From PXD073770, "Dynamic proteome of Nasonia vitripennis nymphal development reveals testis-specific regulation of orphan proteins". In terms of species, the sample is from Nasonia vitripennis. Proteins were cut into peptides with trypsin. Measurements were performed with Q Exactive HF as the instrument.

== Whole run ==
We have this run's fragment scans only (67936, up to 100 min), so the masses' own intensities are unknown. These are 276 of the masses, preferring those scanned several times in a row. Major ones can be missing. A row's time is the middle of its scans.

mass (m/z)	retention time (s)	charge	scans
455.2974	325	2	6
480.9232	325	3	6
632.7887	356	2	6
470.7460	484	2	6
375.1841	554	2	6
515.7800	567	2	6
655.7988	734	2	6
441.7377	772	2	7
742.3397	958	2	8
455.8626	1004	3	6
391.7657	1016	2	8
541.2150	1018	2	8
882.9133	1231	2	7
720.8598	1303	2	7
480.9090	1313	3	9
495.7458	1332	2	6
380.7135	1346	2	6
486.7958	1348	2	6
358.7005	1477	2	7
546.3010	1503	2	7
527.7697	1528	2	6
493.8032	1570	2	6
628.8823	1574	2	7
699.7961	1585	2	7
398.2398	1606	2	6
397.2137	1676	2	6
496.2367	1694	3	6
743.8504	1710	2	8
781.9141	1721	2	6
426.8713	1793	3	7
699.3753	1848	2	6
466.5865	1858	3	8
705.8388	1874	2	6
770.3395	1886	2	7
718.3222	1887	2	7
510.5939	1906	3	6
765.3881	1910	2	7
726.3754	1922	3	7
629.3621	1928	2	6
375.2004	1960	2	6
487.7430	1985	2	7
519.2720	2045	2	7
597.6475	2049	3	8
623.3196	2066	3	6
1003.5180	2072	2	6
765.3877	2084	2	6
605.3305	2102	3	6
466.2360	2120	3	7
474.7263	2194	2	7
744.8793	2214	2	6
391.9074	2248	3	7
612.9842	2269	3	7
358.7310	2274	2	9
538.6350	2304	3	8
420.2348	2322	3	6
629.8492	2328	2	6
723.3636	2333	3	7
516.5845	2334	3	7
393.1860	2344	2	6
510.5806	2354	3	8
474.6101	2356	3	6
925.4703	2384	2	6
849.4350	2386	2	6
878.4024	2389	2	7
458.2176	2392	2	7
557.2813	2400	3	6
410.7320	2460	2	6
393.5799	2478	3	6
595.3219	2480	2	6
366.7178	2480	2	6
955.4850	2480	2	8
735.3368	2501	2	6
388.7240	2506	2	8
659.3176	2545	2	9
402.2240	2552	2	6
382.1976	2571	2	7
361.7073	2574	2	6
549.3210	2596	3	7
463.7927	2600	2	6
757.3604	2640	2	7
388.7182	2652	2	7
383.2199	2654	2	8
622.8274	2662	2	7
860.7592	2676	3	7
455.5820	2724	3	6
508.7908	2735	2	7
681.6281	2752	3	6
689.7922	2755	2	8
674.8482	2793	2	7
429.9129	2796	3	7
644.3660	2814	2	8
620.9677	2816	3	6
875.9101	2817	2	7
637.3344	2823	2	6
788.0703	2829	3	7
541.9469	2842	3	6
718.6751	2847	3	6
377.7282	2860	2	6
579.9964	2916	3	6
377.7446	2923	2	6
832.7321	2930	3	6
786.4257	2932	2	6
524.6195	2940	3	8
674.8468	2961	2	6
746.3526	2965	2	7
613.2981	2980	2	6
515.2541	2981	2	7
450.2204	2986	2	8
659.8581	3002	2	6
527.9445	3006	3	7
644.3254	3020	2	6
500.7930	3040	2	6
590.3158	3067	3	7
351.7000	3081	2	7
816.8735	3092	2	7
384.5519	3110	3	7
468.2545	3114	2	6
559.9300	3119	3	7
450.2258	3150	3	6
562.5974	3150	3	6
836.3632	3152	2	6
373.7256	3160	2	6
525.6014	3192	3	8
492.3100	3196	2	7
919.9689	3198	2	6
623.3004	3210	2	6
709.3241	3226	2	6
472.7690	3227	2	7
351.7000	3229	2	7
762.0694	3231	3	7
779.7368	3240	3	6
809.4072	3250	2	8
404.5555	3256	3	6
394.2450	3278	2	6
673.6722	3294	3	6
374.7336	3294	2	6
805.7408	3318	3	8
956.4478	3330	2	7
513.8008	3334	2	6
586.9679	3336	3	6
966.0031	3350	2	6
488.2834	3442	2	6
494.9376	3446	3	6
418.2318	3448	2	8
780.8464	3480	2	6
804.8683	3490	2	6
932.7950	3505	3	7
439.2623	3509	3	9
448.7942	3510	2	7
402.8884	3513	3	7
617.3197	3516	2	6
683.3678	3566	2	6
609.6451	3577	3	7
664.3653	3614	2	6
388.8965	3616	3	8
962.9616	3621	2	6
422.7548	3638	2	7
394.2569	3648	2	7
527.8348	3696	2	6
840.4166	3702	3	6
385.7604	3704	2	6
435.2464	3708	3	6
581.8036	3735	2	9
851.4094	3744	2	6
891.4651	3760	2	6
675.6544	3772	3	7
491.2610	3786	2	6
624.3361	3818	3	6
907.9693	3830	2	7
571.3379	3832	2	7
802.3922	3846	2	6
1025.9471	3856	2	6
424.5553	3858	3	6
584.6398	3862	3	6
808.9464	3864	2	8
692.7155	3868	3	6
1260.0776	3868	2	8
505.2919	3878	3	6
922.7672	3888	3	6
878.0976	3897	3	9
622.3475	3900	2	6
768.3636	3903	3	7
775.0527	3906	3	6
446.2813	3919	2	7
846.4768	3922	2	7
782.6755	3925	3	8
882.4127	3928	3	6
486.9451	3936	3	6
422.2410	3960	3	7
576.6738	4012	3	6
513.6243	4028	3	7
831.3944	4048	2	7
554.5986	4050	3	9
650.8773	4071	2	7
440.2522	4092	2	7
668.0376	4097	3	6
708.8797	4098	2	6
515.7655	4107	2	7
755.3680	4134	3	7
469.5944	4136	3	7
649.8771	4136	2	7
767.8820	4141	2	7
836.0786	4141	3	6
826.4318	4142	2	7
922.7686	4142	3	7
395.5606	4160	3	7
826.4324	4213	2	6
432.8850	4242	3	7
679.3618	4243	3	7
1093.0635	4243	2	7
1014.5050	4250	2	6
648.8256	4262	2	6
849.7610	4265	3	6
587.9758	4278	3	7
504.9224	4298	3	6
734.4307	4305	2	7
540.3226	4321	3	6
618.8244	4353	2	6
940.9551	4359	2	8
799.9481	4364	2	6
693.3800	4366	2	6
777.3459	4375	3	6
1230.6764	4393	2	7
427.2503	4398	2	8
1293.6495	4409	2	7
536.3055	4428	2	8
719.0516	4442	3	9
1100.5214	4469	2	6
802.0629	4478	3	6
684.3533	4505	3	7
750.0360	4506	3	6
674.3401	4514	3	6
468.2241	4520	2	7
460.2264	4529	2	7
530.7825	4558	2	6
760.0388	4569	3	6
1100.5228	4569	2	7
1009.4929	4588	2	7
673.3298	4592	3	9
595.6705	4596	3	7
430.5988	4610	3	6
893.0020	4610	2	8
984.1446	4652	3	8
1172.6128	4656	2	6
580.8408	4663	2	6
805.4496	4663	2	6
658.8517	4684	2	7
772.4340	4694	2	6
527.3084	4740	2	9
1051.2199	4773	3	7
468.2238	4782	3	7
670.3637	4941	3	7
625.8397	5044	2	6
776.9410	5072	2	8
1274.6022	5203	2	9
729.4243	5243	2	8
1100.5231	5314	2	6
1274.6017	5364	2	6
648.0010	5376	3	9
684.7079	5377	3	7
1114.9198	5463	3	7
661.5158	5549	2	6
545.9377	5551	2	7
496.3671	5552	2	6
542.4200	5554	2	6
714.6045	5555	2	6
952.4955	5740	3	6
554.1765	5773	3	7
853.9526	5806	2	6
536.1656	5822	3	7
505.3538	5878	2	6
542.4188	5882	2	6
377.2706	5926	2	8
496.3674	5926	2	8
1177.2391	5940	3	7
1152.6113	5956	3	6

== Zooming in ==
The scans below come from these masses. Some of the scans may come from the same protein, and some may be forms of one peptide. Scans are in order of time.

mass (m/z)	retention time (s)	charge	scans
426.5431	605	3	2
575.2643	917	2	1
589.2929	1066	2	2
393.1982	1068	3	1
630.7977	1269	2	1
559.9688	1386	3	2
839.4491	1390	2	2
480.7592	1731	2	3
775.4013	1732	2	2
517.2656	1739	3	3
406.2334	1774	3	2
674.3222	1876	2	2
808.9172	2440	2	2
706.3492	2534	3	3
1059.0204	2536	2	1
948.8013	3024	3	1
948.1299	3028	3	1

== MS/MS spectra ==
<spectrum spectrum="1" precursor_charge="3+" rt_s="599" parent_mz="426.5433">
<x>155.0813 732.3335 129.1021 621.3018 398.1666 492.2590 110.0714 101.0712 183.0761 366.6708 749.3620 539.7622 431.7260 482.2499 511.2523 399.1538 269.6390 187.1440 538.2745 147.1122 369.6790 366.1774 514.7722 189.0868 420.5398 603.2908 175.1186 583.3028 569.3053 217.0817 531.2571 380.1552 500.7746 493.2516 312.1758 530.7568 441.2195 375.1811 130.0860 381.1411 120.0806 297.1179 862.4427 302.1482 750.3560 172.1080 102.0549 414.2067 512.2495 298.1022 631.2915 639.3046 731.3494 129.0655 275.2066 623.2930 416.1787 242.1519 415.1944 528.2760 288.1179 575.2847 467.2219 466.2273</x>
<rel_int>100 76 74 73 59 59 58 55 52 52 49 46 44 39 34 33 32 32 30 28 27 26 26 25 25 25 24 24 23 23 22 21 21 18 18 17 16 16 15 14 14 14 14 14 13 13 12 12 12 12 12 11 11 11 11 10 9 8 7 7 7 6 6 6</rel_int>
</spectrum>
Annotation:
101.0712 → a_1
102.0549 → immonium E
129.1021 → y_1-18
130.0860 → y_1-17
147.1122 → y_1
172.1080 → a_2
183.0761 → b_2-17
189.0868 → internal-DT-28
217.0817 → internal-DT
242.1519 → internal-LQ
275.2066 → y_2
288.1179 → internal-ADT
297.1179 → b_3-18
298.1022 → b_3-17
302.1482 → y_5-18^2
366.1774 → y_6-18^2
366.6708 → y_6-17^2
375.1811 → y_6^2
398.1666 → b_4-18
399.1538 → b_4-17
416.1787 → b_4
420.5398 → p-18^3
431.7260 → y_7^2
482.2499 → y_8^2
492.2590 → y_4
511.2523 → b_5-18
530.7568 → y_9-18^2
531.2571 → y_9-17^2
539.7622 → y_9^2
575.2847 → y_10^2
603.2908 → y_5-18
621.3018 → y_5
639.3046 → b_6-18
731.3494 → y_6-18
732.3335 → y_6-17
749.3620 → y_6
862.4427 → y_7
Best hit: QADTLQEGC[Carbamidomethyl]KK, 99%
Protein: Succinate dehydrogenase [ubiquinone] flavoprotein subunit, mitochondrial (100119074, A0A7M6UDF0)

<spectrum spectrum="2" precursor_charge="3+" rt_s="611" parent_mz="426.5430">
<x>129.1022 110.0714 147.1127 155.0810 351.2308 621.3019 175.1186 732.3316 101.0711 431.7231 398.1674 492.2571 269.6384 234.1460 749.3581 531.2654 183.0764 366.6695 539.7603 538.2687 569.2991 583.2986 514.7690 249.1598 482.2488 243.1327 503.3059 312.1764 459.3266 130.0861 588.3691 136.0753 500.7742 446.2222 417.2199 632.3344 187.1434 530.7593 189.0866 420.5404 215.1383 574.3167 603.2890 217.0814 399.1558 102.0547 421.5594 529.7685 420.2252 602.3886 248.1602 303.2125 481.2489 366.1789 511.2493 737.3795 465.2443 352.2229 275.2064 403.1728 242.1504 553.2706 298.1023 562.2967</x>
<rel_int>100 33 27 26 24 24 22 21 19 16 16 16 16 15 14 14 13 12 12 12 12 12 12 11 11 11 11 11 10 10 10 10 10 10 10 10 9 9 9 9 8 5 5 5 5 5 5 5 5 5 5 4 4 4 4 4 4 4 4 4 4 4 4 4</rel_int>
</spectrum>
Same precursor as scan 1 and at about the same time. Shared peaks include scan 1's y_1, y_2, y_4, y_5, y_6, y_7^2, y_8^2 and y_9^2.
Annotation:
101.0711 → a_1
102.0547 → immonium E
129.1022 → y_1-18
130.0861 → y_1-17
147.1127 → y_1
183.0764 → b_2-17
275.2064 → y_2
298.1023 → b_3-17
366.1789 → y_6-18^2
366.6695 → y_6-17^2
398.1674 → b_4-18
420.5404 → p-18^3
431.7231 → y_7^2
482.2488 → y_8^2
492.2571 → y_4
511.2493 → b_5-18
530.7593 → y_9-18^2
539.7603 → y_9^2
603.2890 → y_5-18
621.3019 → y_5
732.3316 → y_6-17
749.3581 → y_6
Best hit: QADTLQEGC[Carbamidomethyl]KK, 99%
Protein: Succinate dehydrogenase [ubiquinone] flavoprotein subunit, mitochondrial (100119074, A0A7M6UDF0)

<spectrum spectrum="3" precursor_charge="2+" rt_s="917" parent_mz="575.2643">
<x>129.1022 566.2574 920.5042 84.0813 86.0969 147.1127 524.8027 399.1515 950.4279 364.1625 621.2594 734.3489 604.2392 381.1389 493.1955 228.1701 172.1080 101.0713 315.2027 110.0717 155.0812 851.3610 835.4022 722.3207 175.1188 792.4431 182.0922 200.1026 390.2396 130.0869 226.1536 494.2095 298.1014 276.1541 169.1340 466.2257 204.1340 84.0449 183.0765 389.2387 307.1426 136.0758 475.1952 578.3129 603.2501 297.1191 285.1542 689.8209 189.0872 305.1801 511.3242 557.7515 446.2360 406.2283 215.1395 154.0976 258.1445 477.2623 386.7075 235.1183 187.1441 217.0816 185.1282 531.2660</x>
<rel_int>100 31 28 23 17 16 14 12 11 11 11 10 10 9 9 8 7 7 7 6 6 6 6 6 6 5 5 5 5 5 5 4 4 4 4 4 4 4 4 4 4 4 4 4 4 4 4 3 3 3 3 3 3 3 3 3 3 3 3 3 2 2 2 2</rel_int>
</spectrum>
Relative to scan 2, this peptide measures about 128.09 Da lighter. The peaks in common include scan 2's y_1. Shifted by that mass: that scan's y_4 to 364.1625 (y_3 here), y_6 to 621.2594 (y_5 here).
Annotation:
84.0449 → immonium E-18
84.0813 → immonium K-17
86.0969 → immonium L/I
101.0713 → a_1
129.1022 → y_1-18
130.0869 → y_1-17
147.1127 → y_1
172.1080 → a_2
182.0922 → b_2-18
183.0765 → b_2-17
200.1026 → b_2
297.1191 → b_3-18
298.1014 → b_3-17
307.1426 → y_2
364.1625 → y_3
399.1515 → b_4-17
475.1952 → y_4-18
566.2574 → p-18^2
603.2501 → y_5-18
604.2392 → y_5-17
621.2594 → y_5
734.3489 → y_6
835.4022 → y_7
950.4279 → y_8
Best hit: QADTLQEGC[Carbamidomethyl]K, 99%
Protein: Succinate dehydrogenase [ubiquinone] flavoprotein subunit, mitochondrial (100119074, A0A7M6UDF0)
Further peaks fit a co-eluting peptide: VKGATLTATTGK/2 at m/z 574.34, with y_2 204.1340, b_2 228.1701, y_3 305.1801, y_4 406.2283, y_5 477.2623, y_6 578.3129, y_8 792.4431, y_10 920.5042

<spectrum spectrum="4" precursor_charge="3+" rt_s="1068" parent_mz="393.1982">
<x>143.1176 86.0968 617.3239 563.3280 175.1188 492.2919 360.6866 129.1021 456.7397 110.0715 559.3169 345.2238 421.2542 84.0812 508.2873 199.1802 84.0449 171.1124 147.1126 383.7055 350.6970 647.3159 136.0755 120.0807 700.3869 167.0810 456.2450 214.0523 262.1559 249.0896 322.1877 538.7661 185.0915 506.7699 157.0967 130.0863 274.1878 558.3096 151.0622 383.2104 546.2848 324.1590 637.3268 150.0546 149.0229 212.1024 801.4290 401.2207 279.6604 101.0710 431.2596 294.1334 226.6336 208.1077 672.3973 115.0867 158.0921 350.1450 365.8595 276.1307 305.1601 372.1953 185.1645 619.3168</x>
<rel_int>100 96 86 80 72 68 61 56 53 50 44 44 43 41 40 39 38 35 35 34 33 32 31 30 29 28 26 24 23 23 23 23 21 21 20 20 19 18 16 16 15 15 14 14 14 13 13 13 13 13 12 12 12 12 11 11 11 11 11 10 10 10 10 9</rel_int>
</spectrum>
Annotation:
84.0449 → immonium Q-17
101.0710 → immonium Q
110.0715 → immonium H
120.0807 → immonium F
158.0921 → y_1-17
175.1188 → y_1
185.0915 → b_2-64
249.0896 → b_2
305.1601 → y_2-17
322.1877 → y_2
350.6970 → y_6^2
401.2207 → y_7^2
421.2542 → y_3
456.2450 → y_8-18^2
456.7397 → y_8-17^2
492.2919 → y_4
506.7699 → y_9-64^2
538.7661 → y_9^2
563.3280 → y_5
700.3869 → y_6
801.4290 → y_7
Best hit: TM[Oxidation]QTHAAVFR, 99%
Protein: Succinate dehydrogenase [ubiquinone] flavoprotein subunit, mitochondrial (100119074, A0A7M6UDF0)

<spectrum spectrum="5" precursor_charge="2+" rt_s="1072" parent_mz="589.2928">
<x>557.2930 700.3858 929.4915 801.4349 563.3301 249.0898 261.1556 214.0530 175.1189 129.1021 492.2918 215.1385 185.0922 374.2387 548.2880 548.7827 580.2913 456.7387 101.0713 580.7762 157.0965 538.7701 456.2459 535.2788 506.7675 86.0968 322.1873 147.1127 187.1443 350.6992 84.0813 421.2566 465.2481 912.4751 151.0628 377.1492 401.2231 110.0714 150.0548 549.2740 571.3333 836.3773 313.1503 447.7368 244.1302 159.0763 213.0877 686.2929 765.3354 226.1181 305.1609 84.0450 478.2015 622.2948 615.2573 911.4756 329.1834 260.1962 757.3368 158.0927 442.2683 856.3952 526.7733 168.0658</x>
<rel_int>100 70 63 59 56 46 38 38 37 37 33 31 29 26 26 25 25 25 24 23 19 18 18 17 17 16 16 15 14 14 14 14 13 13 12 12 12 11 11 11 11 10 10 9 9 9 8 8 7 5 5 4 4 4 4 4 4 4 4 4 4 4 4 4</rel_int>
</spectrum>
Same neutral mass as scan 4, in a different charge state and at about the same time. The peaks in common include that scan's y_3, y_4, y_5, y_6, y_6^2, y_7, y_7^2 and y_9^2.
Annotation:
84.0450 → immonium Q-17
101.0713 → immonium Q
110.0714 → immonium H
158.0927 → y_1-17
175.1189 → y_1
185.0922 → b_2-64
249.0898 → b_2
305.1609 → y_2-17
313.1503 → b_3-64
322.1873 → y_2
350.6992 → y_6^2
377.1492 → b_3
401.2231 → y_7^2
421.2566 → y_3
456.2459 → y_8-18^2
456.7387 → y_8-17^2
465.2481 → y_8^2
478.2015 → b_4
492.2918 → y_4
506.7675 → y_9-64^2
538.7701 → y_9^2
557.2930 → p-64^2
563.3301 → y_5
580.2913 → p-18^2
580.7762 → p-17^2
615.2573 → b_5
622.2948 → b_6-64
686.2929 → b_6
700.3858 → y_6
757.3368 → b_7
801.4349 → y_7
856.3952 → b_8
911.4756 → y_8-18
912.4751 → y_8-17
929.4915 → y_8
Best hit: TM[Oxidation]QTHAAVFR, 99%
Protein: Succinate dehydrogenase [ubiquinone] flavoprotein subunit, mitochondrial (100119074, A0A7M6UDF0)

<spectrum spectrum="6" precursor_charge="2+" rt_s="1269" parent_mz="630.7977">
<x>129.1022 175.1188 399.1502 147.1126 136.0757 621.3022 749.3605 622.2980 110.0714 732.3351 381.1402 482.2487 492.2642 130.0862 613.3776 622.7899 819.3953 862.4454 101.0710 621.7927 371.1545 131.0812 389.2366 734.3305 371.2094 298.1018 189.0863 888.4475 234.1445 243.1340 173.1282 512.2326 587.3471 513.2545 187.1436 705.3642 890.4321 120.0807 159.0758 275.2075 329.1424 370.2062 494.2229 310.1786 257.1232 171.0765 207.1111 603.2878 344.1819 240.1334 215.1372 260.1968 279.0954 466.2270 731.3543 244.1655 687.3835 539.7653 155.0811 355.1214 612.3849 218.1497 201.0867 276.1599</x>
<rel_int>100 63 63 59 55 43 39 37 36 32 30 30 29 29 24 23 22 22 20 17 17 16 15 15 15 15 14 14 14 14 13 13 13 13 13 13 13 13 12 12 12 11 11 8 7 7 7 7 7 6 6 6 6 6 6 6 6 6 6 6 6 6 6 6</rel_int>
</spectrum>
Compared with scan 2, this peptide measures about 17.03 Da lighter. The peaks in common include that scan's y_1, y_2, y_4, y_5, y_6, y_8^2 and y_9^2.
Annotation:
101.0710 → immonium Q
129.1022 → y_1-18
130.0862 → y_1-17
147.1126 → y_1
155.0811 → a_2
275.2075 → y_2
298.1018 → b_3
371.1545 → a_4
381.1402 → b_4-18
399.1502 → b_4
482.2487 → y_8^2
492.2642 → y_4
494.2229 → b_5-18
512.2326 → b_5
539.7653 → y_9^2
603.2878 → y_5-18
621.3022 → y_5
621.7927 → p-18^2
731.3543 → y_6-18
732.3351 → y_6-17
749.3605 → y_6
862.4454 → y_7
Best hit: [Gln->pyro-Glu]-QADTLQEGC[Carbamidomethyl]KK, 99%
Protein: Succinate dehydrogenase [ubiquinone] flavoprotein subunit, mitochondrial (100119074, A0A7M6UDF0)

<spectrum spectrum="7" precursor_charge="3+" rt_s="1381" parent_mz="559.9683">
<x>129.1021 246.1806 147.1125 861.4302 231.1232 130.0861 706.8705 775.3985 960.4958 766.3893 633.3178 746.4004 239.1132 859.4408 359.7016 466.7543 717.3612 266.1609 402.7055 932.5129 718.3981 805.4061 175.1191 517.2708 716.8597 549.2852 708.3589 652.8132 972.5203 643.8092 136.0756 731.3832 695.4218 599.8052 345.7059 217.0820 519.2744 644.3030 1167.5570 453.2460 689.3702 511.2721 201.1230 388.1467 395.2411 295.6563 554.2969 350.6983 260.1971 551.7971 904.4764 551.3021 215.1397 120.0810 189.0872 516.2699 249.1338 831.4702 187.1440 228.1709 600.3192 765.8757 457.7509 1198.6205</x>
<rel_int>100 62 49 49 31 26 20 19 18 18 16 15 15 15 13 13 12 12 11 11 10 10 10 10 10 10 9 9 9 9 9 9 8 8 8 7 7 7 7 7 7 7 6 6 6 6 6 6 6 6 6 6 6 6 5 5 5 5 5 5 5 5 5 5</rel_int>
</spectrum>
Annotation:
129.1021 → y_1-18
130.0861 → y_1-17
147.1125 → y_1
187.1440 → internal-TL-28
215.1397 → internal-TL
228.1709 → y_2-18
239.1132 → internal-HT
246.1806 → y_2
249.1338 → b_2-17
266.1609 → b_2
350.6983 → b_6-18^2
359.7016 → b_6^2
388.1467 → internal-NTGD
453.2460 → internal-HTLT
466.7543 → b_8^2
517.2708 → y_14^3
519.2744 → y_5
549.2852 → y_10^2
554.2969 → p-17^3
599.8052 → y_11^2
633.3178 → y_6
706.8705 → y_13^2
716.8597 → b_13^2
717.3612 → b_13^2 iso1
718.3981 → b_6
746.4004 → y_7
766.3893 → b_14^2
775.3985 → y_14^2
861.4302 → y_8
960.4958 → y_9
Best hit: KHTLTHVDINTGDVK, 99%
Protein: Succinate dehydrogenase [ubiquinone] flavoprotein subunit, mitochondrial (100119074, A0A7M6UDF0)

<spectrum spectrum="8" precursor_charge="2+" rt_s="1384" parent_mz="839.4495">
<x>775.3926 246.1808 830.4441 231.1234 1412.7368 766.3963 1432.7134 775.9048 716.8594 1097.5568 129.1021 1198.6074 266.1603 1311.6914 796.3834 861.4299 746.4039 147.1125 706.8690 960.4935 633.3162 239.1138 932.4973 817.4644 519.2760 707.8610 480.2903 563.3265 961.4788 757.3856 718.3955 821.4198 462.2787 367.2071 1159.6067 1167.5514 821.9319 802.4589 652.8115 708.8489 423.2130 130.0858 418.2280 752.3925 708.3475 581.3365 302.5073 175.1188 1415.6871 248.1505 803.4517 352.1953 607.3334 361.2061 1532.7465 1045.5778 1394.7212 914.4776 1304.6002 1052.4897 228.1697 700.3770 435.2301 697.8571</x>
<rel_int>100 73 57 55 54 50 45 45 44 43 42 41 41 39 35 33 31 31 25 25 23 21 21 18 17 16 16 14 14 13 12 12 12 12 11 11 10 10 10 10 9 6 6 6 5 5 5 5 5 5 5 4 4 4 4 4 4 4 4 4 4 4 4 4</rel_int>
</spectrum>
The same neutral mass as scan 7, in a different charge state and at about the same time. Recurring here: that scan's y_2, y_5, y_6, y_7, y_8, y_9, y_13^2 and y_14^2.
Annotation:
129.1021 → y_1-18
130.0858 → y_1-17
147.1125 → y_1
228.1697 → y_2-18
239.1138 → internal-HT
246.1808 → y_2
248.1505 → b_2-18
266.1603 → b_2
352.1953 → internal-HTL
361.2061 → y_3
367.2071 → b_3
418.2280 → y_4
462.2787 → b_4-18
480.2903 → b_4
519.2760 → y_5
563.3265 → b_5-18
581.3365 → b_5
633.3162 → y_6
697.8571 → y_13-18^2
700.3770 → b_6-18
706.8690 → y_13^2
707.8610 → b_13-18^2
708.3475 → b_13-17^2
716.8594 → b_13^2
718.3955 → b_6
746.4039 → y_7
757.3856 → b_14-18^2
766.3963 → b_14^2
775.3926 → y_14^2
817.4644 → b_7
830.4441 → p-18^2
861.4299 → y_8
914.4776 → b_8-18
932.4973 → b_8
960.4935 → y_9
1045.5778 → b_9
1097.5568 → y_10
1159.6067 → b_10
1198.6074 → y_11
1311.6914 → y_12
1394.7212 → y_13-18
1412.7368 → y_13
1415.6871 → b_13-17
1432.7134 → b_13
1532.7465 → y_14-17
Best hit: KHTLTHVDINTGDVK, 99%
Protein: Succinate dehydrogenase [ubiquinone] flavoprotein subunit, mitochondrial (100119074, A0A7M6UDF0)

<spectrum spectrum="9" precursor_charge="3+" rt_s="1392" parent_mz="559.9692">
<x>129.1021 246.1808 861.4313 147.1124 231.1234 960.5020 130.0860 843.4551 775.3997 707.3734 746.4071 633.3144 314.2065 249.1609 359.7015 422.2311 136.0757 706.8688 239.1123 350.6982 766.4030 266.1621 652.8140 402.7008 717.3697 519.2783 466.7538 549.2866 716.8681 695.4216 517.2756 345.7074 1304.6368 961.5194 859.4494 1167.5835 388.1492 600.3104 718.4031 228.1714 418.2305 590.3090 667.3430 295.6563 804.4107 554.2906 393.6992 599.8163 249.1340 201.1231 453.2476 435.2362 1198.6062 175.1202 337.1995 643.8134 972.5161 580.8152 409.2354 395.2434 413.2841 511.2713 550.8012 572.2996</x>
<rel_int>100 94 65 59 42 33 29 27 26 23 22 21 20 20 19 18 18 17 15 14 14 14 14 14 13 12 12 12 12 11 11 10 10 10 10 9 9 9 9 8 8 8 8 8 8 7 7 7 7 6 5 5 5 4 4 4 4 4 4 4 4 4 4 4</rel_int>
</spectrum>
The same neutral mass as scan 8, at another charge and at about the same time. Shared peaks include that scan's y_5, y_6, y_7, y_8, y_9, y_11, y_13^2 and y_14^2.
Annotation:
129.1021 → y_1-18
130.0860 → y_1-17
147.1124 → y_1
228.1714 → y_2-18
239.1123 → internal-HT
246.1808 → y_2
249.1340 → b_2-17
266.1621 → b_2
350.6982 → b_6-18^2
359.7015 → b_6^2
388.1492 → internal-NTGD
409.2354 → b_7^2
418.2305 → y_4
453.2476 → internal-HTLT
466.7538 → b_8^2
517.2756 → y_14^3
519.2783 → y_5
549.2866 → y_10^2
554.2906 → p-17^3
599.8163 → y_11^2
633.3144 → y_6
706.8688 → y_13^2
707.3734 → y_13^2 iso1
716.8681 → b_13^2
717.3697 → b_13^2 iso1
718.4031 → b_6
746.4071 → y_7
766.4030 → b_14^2
775.3997 → y_14^2
861.4313 → y_8
960.5020 → y_9
1198.6062 → y_11
Best hit: KHTLTHVDINTGDVK, 99%
Protein: Succinate dehydrogenase [ubiquinone] flavoprotein subunit, mitochondrial (100119074, A0A7M6UDF0)

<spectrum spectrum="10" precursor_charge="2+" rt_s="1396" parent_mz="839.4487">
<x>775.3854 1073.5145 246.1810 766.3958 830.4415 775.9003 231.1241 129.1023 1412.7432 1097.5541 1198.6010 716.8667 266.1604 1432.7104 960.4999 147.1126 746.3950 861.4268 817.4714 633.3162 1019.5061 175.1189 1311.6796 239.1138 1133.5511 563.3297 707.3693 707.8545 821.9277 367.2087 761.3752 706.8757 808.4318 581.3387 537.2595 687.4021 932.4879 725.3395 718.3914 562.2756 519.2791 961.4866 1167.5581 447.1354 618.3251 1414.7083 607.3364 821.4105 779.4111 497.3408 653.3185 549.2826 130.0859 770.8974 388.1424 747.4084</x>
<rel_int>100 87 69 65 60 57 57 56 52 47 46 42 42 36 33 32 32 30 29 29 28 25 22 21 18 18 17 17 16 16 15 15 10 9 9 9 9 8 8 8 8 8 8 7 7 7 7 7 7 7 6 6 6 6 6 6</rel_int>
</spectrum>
The same neutral mass as scan 7, at another charge and at about the same time. The peaks in common include scan 7's y_2, y_5, y_6, y_7, y_8, y_9, y_10^2 and y_13^2.
Annotation:
129.1023 → y_1-18
130.0859 → y_1-17
147.1126 → y_1
239.1138 → internal-HT
246.1810 → y_2
266.1604 → b_2
367.2087 → b_3
388.1424 → internal-NTGD
519.2791 → y_5
549.2826 → y_10^2
563.3297 → b_5-18
581.3387 → b_5
633.3162 → y_6
706.8757 → y_13^2
707.8545 → b_13-18^2
716.8667 → b_13^2
718.3914 → b_6
746.3950 → y_7
766.3958 → b_14^2
817.4714 → b_7
830.4415 → p-18^2
861.4268 → y_8
932.4879 → b_8
960.4999 → y_9
1097.5541 → y_10
1198.6010 → y_11
1311.6796 → y_12
1412.7432 → y_13
1414.7083 → b_13-18
1432.7104 → b_13
Best hit: KHTLTHVDINTGDVK, 99%
Protein: Succinate dehydrogenase [ubiquinone] flavoprotein subunit, mitochondrial (100119074, A0A7M6UDF0)
Further peaks fit a co-eluting peptide: SDDEC[Carbamidomethyl]PSQQAC[Carbamidomethyl]INR/2 at m/z 840.34, with y_1 175.1189, b_4 447.1354, y_4 562.2756, y_6 761.3752, y_9 1073.5145

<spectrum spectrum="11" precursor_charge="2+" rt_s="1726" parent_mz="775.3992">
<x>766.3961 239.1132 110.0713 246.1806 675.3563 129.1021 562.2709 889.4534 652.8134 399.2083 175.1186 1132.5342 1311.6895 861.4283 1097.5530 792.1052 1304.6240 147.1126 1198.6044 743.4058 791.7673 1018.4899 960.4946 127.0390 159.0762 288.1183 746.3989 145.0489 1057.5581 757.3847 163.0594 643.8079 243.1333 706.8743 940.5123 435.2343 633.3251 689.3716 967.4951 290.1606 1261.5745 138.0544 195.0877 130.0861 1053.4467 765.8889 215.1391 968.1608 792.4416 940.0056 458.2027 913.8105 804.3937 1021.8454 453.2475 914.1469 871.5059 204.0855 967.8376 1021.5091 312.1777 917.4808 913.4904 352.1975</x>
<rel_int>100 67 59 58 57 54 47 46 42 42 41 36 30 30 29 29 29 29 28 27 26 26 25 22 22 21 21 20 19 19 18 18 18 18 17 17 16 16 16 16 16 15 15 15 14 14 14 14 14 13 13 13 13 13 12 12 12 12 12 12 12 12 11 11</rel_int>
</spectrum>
Relative to scan 10, this peptide measures about 128.10 Da lighter. Recurring here: that scan's y_6, y_7, y_8, y_9, y_10, y_11, y_12 and y_13^2. Shifted by that mass: scan 10's b_3 to 239.1132 (b_2 here), b_5 to 453.2475 (b_4 here), b_7 to 689.3716 (b_6 here), b_8 to 804.3937 (b_7 here), b_13 to 1304.6240 (b_12 here).
Annotation:
110.0713 → immonium H
129.1021 → y_1-18
130.0861 → y_1-17
147.1126 → y_1
159.0762 → internal-TG
215.1391 → internal-TL
239.1132 → b_2
246.1806 → y_2
352.1975 → b_3
435.2343 → b_4-18
453.2475 → b_4
633.3251 → y_6
643.8079 → b_12-18^2
652.8134 → b_12^2
689.3716 → b_6
706.8743 → y_13^2
746.3989 → y_7
766.3961 → p-18^2
804.3937 → b_7
861.4283 → y_8
917.4808 → b_8
960.4946 → y_9
1097.5530 → y_10
1198.6044 → y_11
1304.6240 → b_12
1311.6895 → y_12
Best hit: HTLTHVDINTGDVK, 99%
Protein: Succinate dehydrogenase [ubiquinone] flavoprotein subunit, mitochondrial (100119074, A0A7M6UDF0)

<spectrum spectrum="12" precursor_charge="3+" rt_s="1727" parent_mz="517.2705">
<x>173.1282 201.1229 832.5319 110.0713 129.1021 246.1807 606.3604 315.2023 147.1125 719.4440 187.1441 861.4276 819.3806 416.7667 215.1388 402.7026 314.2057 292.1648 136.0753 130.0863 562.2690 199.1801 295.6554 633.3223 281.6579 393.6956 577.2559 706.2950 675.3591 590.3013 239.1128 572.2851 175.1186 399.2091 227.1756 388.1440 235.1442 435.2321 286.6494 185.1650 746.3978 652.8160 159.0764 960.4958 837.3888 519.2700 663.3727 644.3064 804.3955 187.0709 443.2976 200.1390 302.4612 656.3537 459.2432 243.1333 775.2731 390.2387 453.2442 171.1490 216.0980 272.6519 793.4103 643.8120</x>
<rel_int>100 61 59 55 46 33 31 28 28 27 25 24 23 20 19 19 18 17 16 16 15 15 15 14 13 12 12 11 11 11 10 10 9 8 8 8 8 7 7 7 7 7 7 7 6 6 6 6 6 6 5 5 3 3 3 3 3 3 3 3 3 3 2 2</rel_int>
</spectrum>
Same neutral mass as scan 11, in a different charge state and at about the same time. Shared peaks include scan 11's b_7, b_12^2, y_1, y_2, y_6, y_7, y_8 and y_9.
Annotation:
110.0713 → immonium H
129.1021 → y_1-18
130.0863 → y_1-17
147.1125 → y_1
239.1128 → b_2
246.1807 → y_2
286.6494 → b_5-18^2
295.6554 → b_5^2
388.1440 → internal-NTGD
393.6956 → b_7-18^2
402.7026 → b_7^2
435.2321 → b_4-18
453.2442 → b_4
459.2432 → b_8^2
519.2700 → y_5
572.2851 → b_5-18
590.3013 → b_5
633.3223 → y_6
643.8120 → b_12-18^2
644.3064 → b_12-17^2
652.8160 → b_12^2
656.3537 → y_12^2
746.3978 → y_7
804.3955 → b_7
861.4276 → y_8
960.4958 → y_9
Best hit: HTLTHVDINTGDVK, 99%
Protein: Succinate dehydrogenase [ubiquinone] flavoprotein subunit, mitochondrial (100119074, A0A7M6UDF0)
Further peaks fit a co-eluting peptide: TVLIYKPAK/2 at m/z 516.83, with b_2 201.1229, b_3 314.2057, y_3 315.2023, y_4 443.2976, y_5 606.3604, y_6 719.4440, y_7 832.5319

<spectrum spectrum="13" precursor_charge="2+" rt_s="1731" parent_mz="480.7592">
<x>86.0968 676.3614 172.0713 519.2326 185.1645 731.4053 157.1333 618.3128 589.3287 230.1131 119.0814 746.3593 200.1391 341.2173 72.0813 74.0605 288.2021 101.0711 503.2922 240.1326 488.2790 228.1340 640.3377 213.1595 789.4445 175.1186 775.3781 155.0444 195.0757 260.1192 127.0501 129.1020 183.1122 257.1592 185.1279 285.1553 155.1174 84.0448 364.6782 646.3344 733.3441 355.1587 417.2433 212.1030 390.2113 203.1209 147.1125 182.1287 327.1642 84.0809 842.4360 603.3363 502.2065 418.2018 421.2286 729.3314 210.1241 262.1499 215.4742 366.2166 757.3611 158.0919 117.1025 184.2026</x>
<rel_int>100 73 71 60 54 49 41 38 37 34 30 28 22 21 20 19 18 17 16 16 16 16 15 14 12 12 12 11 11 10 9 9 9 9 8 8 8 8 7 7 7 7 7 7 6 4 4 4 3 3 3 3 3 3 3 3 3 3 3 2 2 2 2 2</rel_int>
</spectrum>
Annotation:
74.0605 → immonium T
84.0448 → immonium E-18
86.0968 → immonium L/I
155.0444 → b_2-17
158.0919 → y_1-17
172.0713 → b_2
175.1186 → y_1
257.1592 → a_3
285.1553 → b_3
288.2021 → y_2
355.1587 → b_4-17
417.2433 → y_3
488.2790 → y_4
589.3287 → y_5
676.3614 → y_6
789.4445 → y_7
Best hit: GNISTAELR, 99%
Protein: Succinate dehydrogenase [ubiquinone] flavoprotein subunit, mitochondrial (100119074, A0A7M6UDF0)

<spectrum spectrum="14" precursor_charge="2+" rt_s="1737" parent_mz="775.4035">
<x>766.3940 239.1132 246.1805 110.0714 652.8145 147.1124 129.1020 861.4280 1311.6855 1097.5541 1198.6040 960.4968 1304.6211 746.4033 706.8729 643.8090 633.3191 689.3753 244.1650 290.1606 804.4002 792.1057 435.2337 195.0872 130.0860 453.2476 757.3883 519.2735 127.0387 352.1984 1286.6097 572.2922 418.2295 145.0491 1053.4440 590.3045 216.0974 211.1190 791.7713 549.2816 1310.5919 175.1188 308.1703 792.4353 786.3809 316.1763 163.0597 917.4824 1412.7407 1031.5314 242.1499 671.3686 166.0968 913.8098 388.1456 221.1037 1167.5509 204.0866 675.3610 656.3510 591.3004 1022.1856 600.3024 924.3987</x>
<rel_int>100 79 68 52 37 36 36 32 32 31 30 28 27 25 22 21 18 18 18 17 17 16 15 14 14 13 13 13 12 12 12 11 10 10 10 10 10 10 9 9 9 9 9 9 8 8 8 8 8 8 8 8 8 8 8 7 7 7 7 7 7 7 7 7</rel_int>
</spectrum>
The same neutral mass as scan 12, at another charge and at about the same time. Recurring here: that scan's y_1, y_2, y_5, y_6, y_7, y_8, y_9 and y_12^2.
Annotation:
110.0714 → immonium H
129.1020 → y_1-18
130.0860 → y_1-17
147.1124 → y_1
211.1190 → a_2
216.0974 → internal-NT
221.1037 → b_2-18
239.1132 → b_2
246.1805 → y_2
352.1984 → b_3
388.1456 → internal-NTGD
418.2295 → y_4
435.2337 → b_4-18
453.2476 → b_4
519.2735 → y_5
549.2816 → y_10^2
572.2922 → b_5-18
590.3045 → b_5
633.3191 → y_6
643.8090 → b_12-18^2
652.8145 → b_12^2
656.3510 → y_12^2
671.3686 → b_6-18
689.3753 → b_6
706.8729 → y_13^2
746.4033 → y_7
766.3940 → p-18^2
786.3809 → b_7-18
804.4002 → b_7
861.4280 → y_8
917.4824 → b_8
960.4968 → y_9
1031.5314 → b_9
1097.5541 → y_10
1198.6040 → y_11
1286.6097 → b_12-18
1304.6211 → b_12
1311.6855 → y_12
1412.7407 → y_13
Best hit: HTLTHVDINTGDVK, 99%
Protein: Succinate dehydrogenase [ubiquinone] flavoprotein subunit, mitochondrial (100119074, A0A7M6UDF0)

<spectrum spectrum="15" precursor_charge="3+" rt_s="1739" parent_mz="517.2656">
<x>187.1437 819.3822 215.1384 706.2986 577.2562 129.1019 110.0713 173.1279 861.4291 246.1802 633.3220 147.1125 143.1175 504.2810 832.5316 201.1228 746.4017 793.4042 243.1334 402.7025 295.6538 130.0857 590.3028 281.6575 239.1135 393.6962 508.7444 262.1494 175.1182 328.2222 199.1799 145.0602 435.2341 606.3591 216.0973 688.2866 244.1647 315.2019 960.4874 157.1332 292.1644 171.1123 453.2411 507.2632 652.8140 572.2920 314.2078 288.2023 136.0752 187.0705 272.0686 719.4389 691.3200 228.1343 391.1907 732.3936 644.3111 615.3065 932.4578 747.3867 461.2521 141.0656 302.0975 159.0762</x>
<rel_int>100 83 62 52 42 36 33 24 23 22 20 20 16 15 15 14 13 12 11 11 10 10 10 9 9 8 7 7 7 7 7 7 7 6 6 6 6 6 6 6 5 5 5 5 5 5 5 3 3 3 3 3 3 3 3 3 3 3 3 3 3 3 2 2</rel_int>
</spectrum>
Same neutral mass as scan 11, at another charge and at about the same time. Recurring here: that scan's b_2, b_4, b_12^2, y_1, y_2, y_6, y_7 and y_8.
Annotation:
110.0713 → immonium H
129.1019 → y_1-18
130.0857 → y_1-17
147.1125 → y_1
239.1135 → b_2
246.1802 → y_2
295.6538 → b_5^2
393.6962 → b_7-18^2
402.7025 → b_7^2
435.2341 → b_4-18
453.2411 → b_4
507.2632 → b_9-18^2
572.2920 → b_5-18
590.3028 → b_5
615.3065 → y_6-18
633.3220 → y_6
652.8140 → b_12^2
746.4017 → y_7
861.4291 → y_8
Best hit: HTLTHVDINTGDVK, 90%
Protein: Succinate dehydrogenase [ubiquinone] flavoprotein subunit, mitochondrial (100119074, A0A7M6UDF0)
Further peaks fit a co-eluting peptide: TLLEGEESR/2 at m/z 517.26, with y_1 175.1182, b_2 215.1384, y_2 262.1494, b_3 328.2222, y_3 391.1907, y_5 577.2562, y_6 706.2986, y_7 819.3822

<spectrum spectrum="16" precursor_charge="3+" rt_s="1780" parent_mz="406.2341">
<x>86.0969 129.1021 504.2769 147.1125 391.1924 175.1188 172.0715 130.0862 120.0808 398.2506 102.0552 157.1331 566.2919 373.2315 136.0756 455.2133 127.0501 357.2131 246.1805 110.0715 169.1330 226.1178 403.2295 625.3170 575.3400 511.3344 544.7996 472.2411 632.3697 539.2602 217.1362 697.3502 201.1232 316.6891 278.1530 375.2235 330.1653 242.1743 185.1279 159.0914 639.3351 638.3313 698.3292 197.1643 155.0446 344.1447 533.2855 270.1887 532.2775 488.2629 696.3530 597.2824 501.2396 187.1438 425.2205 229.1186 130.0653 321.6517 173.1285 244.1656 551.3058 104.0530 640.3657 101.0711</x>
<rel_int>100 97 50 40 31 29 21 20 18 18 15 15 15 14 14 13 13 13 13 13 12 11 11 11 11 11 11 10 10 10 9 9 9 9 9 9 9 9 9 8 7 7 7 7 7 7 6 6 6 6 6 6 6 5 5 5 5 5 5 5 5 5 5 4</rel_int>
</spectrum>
Annotation:
86.0969 → immonium L/I
175.1188 → y_1
316.6891 → y_5^2
330.1653 → internal-ITD
344.1447 → internal-LDD
357.2131 → b_3
373.2315 → y_6^2
391.1924 → y_3
455.2133 → b_4-17
472.2411 → b_4
488.2629 → y_8^2
504.2769 → y_4
544.7996 → y_9^2
632.3697 → y_5
Best hit: KLDDLKITDR, 99%
Protein: Succinate dehydrogenase [ubiquinone] flavoprotein subunit, mitochondrial (100119074, A0A7M6UDF0)
Further peaks fit a co-eluting peptide: IRQLETVEVK/3 at m/z 405.57, with y_1 147.1125, y_2 246.1805, y_3 375.2235, b_3 398.2506, b_4 511.3344, y_5 575.3400

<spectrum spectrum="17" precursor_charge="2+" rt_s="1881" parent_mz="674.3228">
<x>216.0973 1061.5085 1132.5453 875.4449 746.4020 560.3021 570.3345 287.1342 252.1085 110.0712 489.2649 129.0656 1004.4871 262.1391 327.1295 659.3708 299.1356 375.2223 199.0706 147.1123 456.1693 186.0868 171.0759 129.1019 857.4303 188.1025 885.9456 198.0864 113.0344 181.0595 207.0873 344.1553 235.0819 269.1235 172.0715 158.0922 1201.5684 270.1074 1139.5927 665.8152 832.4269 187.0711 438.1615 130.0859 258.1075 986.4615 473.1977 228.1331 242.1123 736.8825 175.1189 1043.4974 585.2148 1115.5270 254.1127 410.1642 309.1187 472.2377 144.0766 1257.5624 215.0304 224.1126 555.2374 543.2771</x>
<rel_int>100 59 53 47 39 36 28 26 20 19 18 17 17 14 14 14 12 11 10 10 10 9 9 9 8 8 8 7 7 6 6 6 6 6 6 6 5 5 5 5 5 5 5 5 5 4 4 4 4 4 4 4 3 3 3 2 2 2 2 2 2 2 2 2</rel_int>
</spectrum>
Annotation:
129.0656 → internal-AG
129.1019 → y_1-18
130.0859 → y_1-17
147.1123 → y_1
158.0922 → internal-NA-28
186.0868 → internal-NA
187.0711 → internal-GE
188.1025 → a_2
198.0864 → b_2-18
199.0706 → b_2-17
216.0973 → b_2
228.1331 → internal-NL
258.1075 → internal-AGE
262.1391 → y_2
269.1235 → b_3-18
270.1074 → b_3-17
287.1342 → b_3
327.1295 → b_4-17
344.1553 → b_4
375.2223 → y_3
456.1693 → b_5-17
472.2377 → y_4-17
473.1977 → b_5
489.2649 → y_4
543.2771 → y_5-17
560.3021 → y_5
585.2148 → b_6-17
659.3708 → y_6
746.4020 → y_7
857.4303 → y_8-18
875.4449 → y_8
1004.4871 → y_9
1043.4974 → y_10-18
1061.5085 → y_10
1115.5270 → y_11-17
1132.5453 → y_11
Best hit: TNAGEESVANLDK, 98%
Protein: Succinate dehydrogenase [ubiquinone] flavoprotein subunit, mitochondrial (100119074, A0A7M6UDF0)

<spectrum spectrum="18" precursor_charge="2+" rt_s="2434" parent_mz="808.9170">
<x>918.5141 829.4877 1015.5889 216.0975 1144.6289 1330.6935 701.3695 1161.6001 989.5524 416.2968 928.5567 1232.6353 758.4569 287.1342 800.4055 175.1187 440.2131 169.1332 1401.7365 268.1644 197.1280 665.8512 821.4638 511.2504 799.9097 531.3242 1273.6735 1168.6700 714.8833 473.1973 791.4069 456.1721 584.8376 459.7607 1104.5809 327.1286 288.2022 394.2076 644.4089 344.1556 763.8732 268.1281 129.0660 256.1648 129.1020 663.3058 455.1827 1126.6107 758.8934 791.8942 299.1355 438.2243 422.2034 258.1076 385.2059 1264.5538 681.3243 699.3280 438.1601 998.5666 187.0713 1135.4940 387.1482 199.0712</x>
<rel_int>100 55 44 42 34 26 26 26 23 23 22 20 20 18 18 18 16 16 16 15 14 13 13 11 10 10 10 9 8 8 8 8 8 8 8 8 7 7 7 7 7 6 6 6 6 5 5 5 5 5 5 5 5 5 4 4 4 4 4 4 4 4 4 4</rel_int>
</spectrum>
Relative to scan 17, this peptide measures about 269.19 Da heavier. Recurring here: scan 17's b_2, b_3, b_4 and b_5. Shifted by that mass: scan 17's y_1 to 416.2968 (y_3 here), y_2 to 531.3242 (y_4 here), y_3 to 644.4089 (y_5 here), y_4 to 758.4569 (y_6 here), y_5 to 829.4877 (y_7 here).
Annotation:
129.0660 → internal-AG
175.1187 → y_1
187.0713 → internal-GE
199.0712 → b_2-17
216.0975 → b_2
258.1076 → internal-AGE
287.1342 → b_3
288.2022 → y_2
327.1286 → b_4-17
344.1556 → b_4
387.1482 → internal-AGEE
416.2968 → y_3
456.1721 → b_5-17
473.1973 → b_5
531.3242 → y_4
644.4089 → y_5
665.8512 → y_12^2
701.3695 → y_13^2
758.4569 → y_6
799.9097 → p-18^2
800.4055 → p-17^2
829.4877 → y_7
928.5567 → y_8
998.5666 → y_9-17
1015.5889 → y_9
1126.6107 → y_10-18
1144.6289 → y_10
1273.6735 → y_11
1330.6935 → y_12
1401.7365 → y_13
Best hit: TNAGEESVANLDKIR, 99%
Protein: Succinate dehydrogenase [ubiquinone] flavoprotein subunit, mitochondrial (100119074, A0A7M6UDF0)

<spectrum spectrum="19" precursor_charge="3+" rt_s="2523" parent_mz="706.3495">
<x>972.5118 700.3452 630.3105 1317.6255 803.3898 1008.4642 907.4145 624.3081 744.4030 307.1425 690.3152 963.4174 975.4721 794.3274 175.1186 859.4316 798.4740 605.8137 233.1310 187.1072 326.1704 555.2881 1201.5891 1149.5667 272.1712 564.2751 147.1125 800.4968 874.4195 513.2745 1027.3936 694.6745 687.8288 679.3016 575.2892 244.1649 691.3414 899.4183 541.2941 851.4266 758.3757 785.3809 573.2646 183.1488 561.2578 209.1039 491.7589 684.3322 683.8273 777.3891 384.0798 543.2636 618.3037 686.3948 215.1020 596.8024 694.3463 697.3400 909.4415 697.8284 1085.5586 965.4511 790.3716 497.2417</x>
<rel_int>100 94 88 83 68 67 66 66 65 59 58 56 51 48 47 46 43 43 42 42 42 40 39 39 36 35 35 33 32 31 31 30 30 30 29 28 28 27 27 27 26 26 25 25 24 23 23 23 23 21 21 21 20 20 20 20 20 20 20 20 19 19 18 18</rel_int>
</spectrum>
Annotation:
147.1125 → y_1
307.1425 → y_2
555.2881 → b_9^2
564.2751 → y_4
573.2646 → y_9^2
596.8024 → b_10-18^2
605.8137 → b_10^2
630.3105 → y_15^3
679.3016 → y_5
700.3452 → p-18^3
744.4030 → b_6
777.3891 → b_13^2
785.3809 → y_13^2
794.3274 → y_6
907.4145 → y_7
972.5118 → b_8
1008.4642 → y_8
Best hit: IDYRPVIDHTLDDKEC[Carbamidomethyl]K, 99%
Protein: Succinate dehydrogenase [ubiquinone] flavoprotein subunit, mitochondrial (100119074, A0A7M6UDF0)

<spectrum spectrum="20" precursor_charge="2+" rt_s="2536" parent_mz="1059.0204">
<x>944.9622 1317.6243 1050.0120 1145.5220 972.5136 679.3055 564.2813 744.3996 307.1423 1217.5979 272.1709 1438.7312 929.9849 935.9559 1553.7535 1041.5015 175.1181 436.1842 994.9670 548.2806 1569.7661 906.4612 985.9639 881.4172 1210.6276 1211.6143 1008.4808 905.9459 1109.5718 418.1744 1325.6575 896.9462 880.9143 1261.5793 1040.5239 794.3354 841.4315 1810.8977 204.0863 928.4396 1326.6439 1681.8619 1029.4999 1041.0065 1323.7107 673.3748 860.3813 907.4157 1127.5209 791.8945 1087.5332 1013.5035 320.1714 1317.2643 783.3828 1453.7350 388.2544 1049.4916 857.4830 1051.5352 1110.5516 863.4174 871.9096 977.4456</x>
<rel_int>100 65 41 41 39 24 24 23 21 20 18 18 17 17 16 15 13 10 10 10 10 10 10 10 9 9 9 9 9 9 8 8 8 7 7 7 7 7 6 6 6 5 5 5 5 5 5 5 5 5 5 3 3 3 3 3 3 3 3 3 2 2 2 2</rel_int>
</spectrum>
The same neutral mass as scan 19, at another charge and at about the same time. Recurring here: scan 19's b_6, b_8, y_2, y_4, y_5, y_6, y_7 and y_8.
Annotation:
307.1423 → y_2
320.1714 → internal-YR
418.1744 → y_3-18
436.1842 → y_3
548.2806 → b_4
564.2813 → y_4
679.3055 → y_5
744.3996 → b_6
794.3354 → y_6
841.4315 → b_14^2
857.4830 → b_7
863.4174 → y_14^2
896.9462 → b_15-18^2
905.9459 → b_15^2
907.4157 → y_7
935.9559 → y_15-18^2
944.9622 → y_15^2
972.5136 → b_8
977.4456 → b_16-17^2
985.9639 → b_16^2
1008.4808 → y_8
1050.0120 → p-18^2
1109.5718 → b_9
1127.5209 → y_9-18
1145.5220 → y_9
1210.6276 → b_10
1323.7107 → b_11
1438.7312 → b_12
1553.7535 → b_13
1569.7661 → y_13
1681.8619 → b_14
1810.8977 → b_15
Best hit: IDYRPVIDHTLDDKEC[Carbamidomethyl]K, 99%
Protein: Succinate dehydrogenase [ubiquinone] flavoprotein subunit, mitochondrial (100119074, A0A7M6UDF0)

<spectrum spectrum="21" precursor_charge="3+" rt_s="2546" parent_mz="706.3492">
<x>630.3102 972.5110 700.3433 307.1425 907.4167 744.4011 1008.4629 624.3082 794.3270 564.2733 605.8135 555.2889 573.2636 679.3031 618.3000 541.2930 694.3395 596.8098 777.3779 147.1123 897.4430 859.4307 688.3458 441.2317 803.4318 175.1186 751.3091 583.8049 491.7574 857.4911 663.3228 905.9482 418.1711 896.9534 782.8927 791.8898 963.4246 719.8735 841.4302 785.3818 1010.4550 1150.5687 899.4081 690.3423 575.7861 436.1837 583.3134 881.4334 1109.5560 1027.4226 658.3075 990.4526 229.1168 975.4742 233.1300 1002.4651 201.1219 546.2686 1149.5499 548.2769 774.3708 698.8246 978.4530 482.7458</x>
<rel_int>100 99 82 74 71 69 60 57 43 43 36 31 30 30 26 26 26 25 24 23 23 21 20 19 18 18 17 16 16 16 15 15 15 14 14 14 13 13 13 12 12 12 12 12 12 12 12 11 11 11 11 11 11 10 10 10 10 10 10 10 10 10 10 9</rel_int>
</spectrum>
The same neutral mass as scan 20, at another charge and at about the same time. The peaks in common include that scan's b_15^2, y_2, y_3, y_4, y_5, y_6, y_7 and y_8.
Annotation:
147.1123 → y_1
201.1219 → a_2
229.1168 → b_2
307.1425 → y_2
418.1711 → y_3-18
436.1837 → y_3
546.2686 → y_4-18
548.2769 → b_4
555.2889 → b_9^2
564.2733 → y_4
573.2636 → y_9^2
596.8098 → b_10-18^2
605.8135 → b_10^2
630.3102 → y_15^3
679.3031 → y_5
700.3433 → p-18^3
719.8735 → b_12^2
744.4011 → b_6
777.3779 → b_13^2
785.3818 → y_13^2
794.3270 → y_6
841.4302 → b_14^2
857.4911 → b_7
896.9534 → b_15-18^2
897.4430 → b_15-17^2
905.9482 → b_15^2
907.4167 → y_7
972.5110 → b_8
990.4526 → y_8-18
1002.4651 → y_16^2
1008.4629 → y_8
1109.5560 → b_9
Best hit: IDYRPVIDHTLDDKEC[Carbamidomethyl]K, 99%
Protein: Succinate dehydrogenase [ubiquinone] flavoprotein subunit, mitochondrial (100119074, A0A7M6UDF0)

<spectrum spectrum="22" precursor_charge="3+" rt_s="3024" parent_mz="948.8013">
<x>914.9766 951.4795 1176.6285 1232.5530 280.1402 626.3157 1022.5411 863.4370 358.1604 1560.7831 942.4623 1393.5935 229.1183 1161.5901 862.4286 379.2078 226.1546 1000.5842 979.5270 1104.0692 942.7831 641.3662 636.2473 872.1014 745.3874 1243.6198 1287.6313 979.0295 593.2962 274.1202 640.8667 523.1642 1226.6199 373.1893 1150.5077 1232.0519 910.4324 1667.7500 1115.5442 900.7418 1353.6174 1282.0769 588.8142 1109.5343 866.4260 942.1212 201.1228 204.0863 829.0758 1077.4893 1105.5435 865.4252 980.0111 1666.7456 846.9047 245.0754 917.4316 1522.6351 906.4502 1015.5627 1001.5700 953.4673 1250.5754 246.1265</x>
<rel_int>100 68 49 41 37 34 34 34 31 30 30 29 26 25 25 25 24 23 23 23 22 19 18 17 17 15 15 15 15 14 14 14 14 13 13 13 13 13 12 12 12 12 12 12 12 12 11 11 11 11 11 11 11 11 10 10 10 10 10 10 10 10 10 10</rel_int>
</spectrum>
Annotation:
201.1228 → a_2
226.1546 → internal-KP
229.1183 → b_2
245.0754 → internal-DE
358.1604 → b_3
523.1642 → internal-DEYD
588.8142 → y_9^2
626.3157 → y_4
636.2473 → b_5
745.3874 → y_12^2
829.0758 → y_20^3
910.4324 → y_22^3
914.9766 → y_15^2
942.1212 → p-18^3
942.4623 → p-17^3
951.4795 → y_7
979.0295 → y_16^2
979.5270 → y_16^2 iso1
1022.5411 → y_17^2
1104.0692 → y_18^2
1161.5901 → y_19^2
1176.6285 → y_9
1353.6174 → b_11
1666.7456 → b_14
1667.7500 → b_14 iso1
Best hit: IDEYDYSKPLEGQQPKPLDQHWR isolated at M+2, 99%
Protein: Succinate dehydrogenase [ubiquinone] flavoprotein subunit, mitochondrial (100119074, A0A7M6UDF0)

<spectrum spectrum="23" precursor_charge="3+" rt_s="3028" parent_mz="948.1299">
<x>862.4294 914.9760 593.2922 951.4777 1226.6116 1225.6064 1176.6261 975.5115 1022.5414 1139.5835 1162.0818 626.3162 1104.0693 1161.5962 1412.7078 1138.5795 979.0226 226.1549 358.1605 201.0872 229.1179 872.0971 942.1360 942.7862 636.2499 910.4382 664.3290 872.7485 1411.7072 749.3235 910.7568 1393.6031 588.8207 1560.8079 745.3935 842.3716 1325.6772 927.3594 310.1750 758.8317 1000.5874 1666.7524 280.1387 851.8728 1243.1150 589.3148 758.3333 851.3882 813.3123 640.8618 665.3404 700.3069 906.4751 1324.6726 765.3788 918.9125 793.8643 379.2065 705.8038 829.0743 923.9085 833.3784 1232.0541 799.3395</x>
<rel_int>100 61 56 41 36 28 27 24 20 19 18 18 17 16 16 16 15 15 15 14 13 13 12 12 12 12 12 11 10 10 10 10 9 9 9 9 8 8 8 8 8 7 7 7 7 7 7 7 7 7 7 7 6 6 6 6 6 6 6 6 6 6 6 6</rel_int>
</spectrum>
Annotation:
229.1179 → b_2
358.1605 → b_3
588.8207 → y_9^2
626.3162 → y_4
636.2499 → b_5
829.0743 → y_20^3
872.0971 → y_21^3
910.4382 → y_22^3
914.9760 → y_15^2
951.4777 → y_7
979.0226 → y_16^2
1022.5414 → y_17^2
1104.0693 → y_18^2
1176.6261 → y_9
1243.1150 → y_20^2
1393.6031 → b_12-17
1666.7524 → b_14
Best hit: IDEYDYSKPLEGQQPKPLDQHWR, 99%
Protein: Succinate dehydrogenase [ubiquinone] flavoprotein subunit, mitochondrial (100119074, A0A7M6UDF0)
Further peaks fit a co-eluting peptide: AEISC[Carbamidomethyl]HDNKDGTVSVSYLPTAPGEYK/3 at m/z 946.78, with b_2 201.0872, y_2 310.1750, y_5 593.2922, y_6 664.3290, y_7 765.3788, y_8 862.4294, b_8 927.3594, y_9 975.5115, y_10 1138.5795, y_11 1225.6064, y_12 1324.6726, y_13 1411.7072

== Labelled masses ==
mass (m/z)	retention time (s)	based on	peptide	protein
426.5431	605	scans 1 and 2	QADTLQEGC[Carbamidomethyl]KK	Succinate dehydrogenase [ubiquinone] flavoprotein subunit, mitochondrial (A0A7M6UDF0)
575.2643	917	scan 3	QADTLQEGC[Carbamidomethyl]K	Succinate dehydrogenase [ubiquinone] flavoprotein subunit, mitochondrial (A0A7M6UDF0)
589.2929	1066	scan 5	TM[Oxidation]QTHAAVFR	Succinate dehydrogenase [ubiquinone] flavoprotein subunit, mitochondrial (A0A7M6UDF0)
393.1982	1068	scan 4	TM[Oxidation]QTHAAVFR	Succinate dehydrogenase [ubiquinone] flavoprotein subunit, mitochondrial (A0A7M6UDF0)
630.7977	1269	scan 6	[Gln->pyro-Glu]-QADTLQEGC[Carbamidomethyl]KK	Succinate dehydrogenase [ubiquinone] flavoprotein subunit, mitochondrial (A0A7M6UDF0)
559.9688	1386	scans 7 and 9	KHTLTHVDINTGDVK	Succinate dehydrogenase [ubiquinone] flavoprotein subunit, mitochondrial (A0A7M6UDF0)
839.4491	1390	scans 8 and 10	KHTLTHVDINTGDVK	Succinate dehydrogenase [ubiquinone] flavoprotein subunit, mitochondrial (A0A7M6UDF0)
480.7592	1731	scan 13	GNISTAELR	Succinate dehydrogenase [ubiquinone] flavoprotein subunit, mitochondrial (A0A7M6UDF0)
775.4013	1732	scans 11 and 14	HTLTHVDINTGDVK	Succinate dehydrogenase [ubiquinone] flavoprotein subunit, mitochondrial (A0A7M6UDF0)
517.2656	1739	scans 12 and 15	HTLTHVDINTGDVK	Succinate dehydrogenase [ubiquinone] flavoprotein subunit, mitochondrial (A0A7M6UDF0)
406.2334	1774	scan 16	KLDDLKITDR	Succinate dehydrogenase [ubiquinone] flavoprotein subunit, mitochondrial (A0A7M6UDF0)
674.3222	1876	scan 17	TNAGEESVANLDK	Succinate dehydrogenase [ubiquinone] flavoprotein subunit, mitochondrial (A0A7M6UDF0)
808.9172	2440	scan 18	TNAGEESVANLDKIR	Succinate dehydrogenase [ubiquinone] flavoprotein subunit, mitochondrial (A0A7M6UDF0)
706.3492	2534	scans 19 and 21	IDYRPVIDHTLDDKEC[Carbamidomethyl]K	Succinate dehydrogenase [ubiquinone] flavoprotein subunit, mitochondrial (A0A7M6UDF0)
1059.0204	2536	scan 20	IDYRPVIDHTLDDKEC[Carbamidomethyl]K	Succinate dehydrogenase [ubiquinone] flavoprotein subunit, mitochondrial (A0A7M6UDF0)
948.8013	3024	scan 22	IDEYDYSKPLEGQQPKPLDQHWR isolated at M+2	Succinate dehydrogenase [ubiquinone] flavoprotein subunit, mitochondrial (A0A7M6UDF0)
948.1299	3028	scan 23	IDEYDYSKPLEGQQPKPLDQHWR	Succinate dehydrogenase [ubiquinone] flavoprotein subunit, mitochondrial (A0A7M6UDF0)

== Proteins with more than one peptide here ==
- Scans 1, 2, 3, 4, 5, 6, 7, 8, 9, 10, 11, 12, 13, 14, 15, 16, 17, 18, 19, 20, 21, 22 and 23: 11 peptides of Succinate dehydrogenase [ubiquinone] flavoprotein subunit, mitochondrial (100119074, A0A7M6UDF0). These scans cover residues 483-497, 501-509, 515-535, 542-551 and 598-652 of its 661 residues.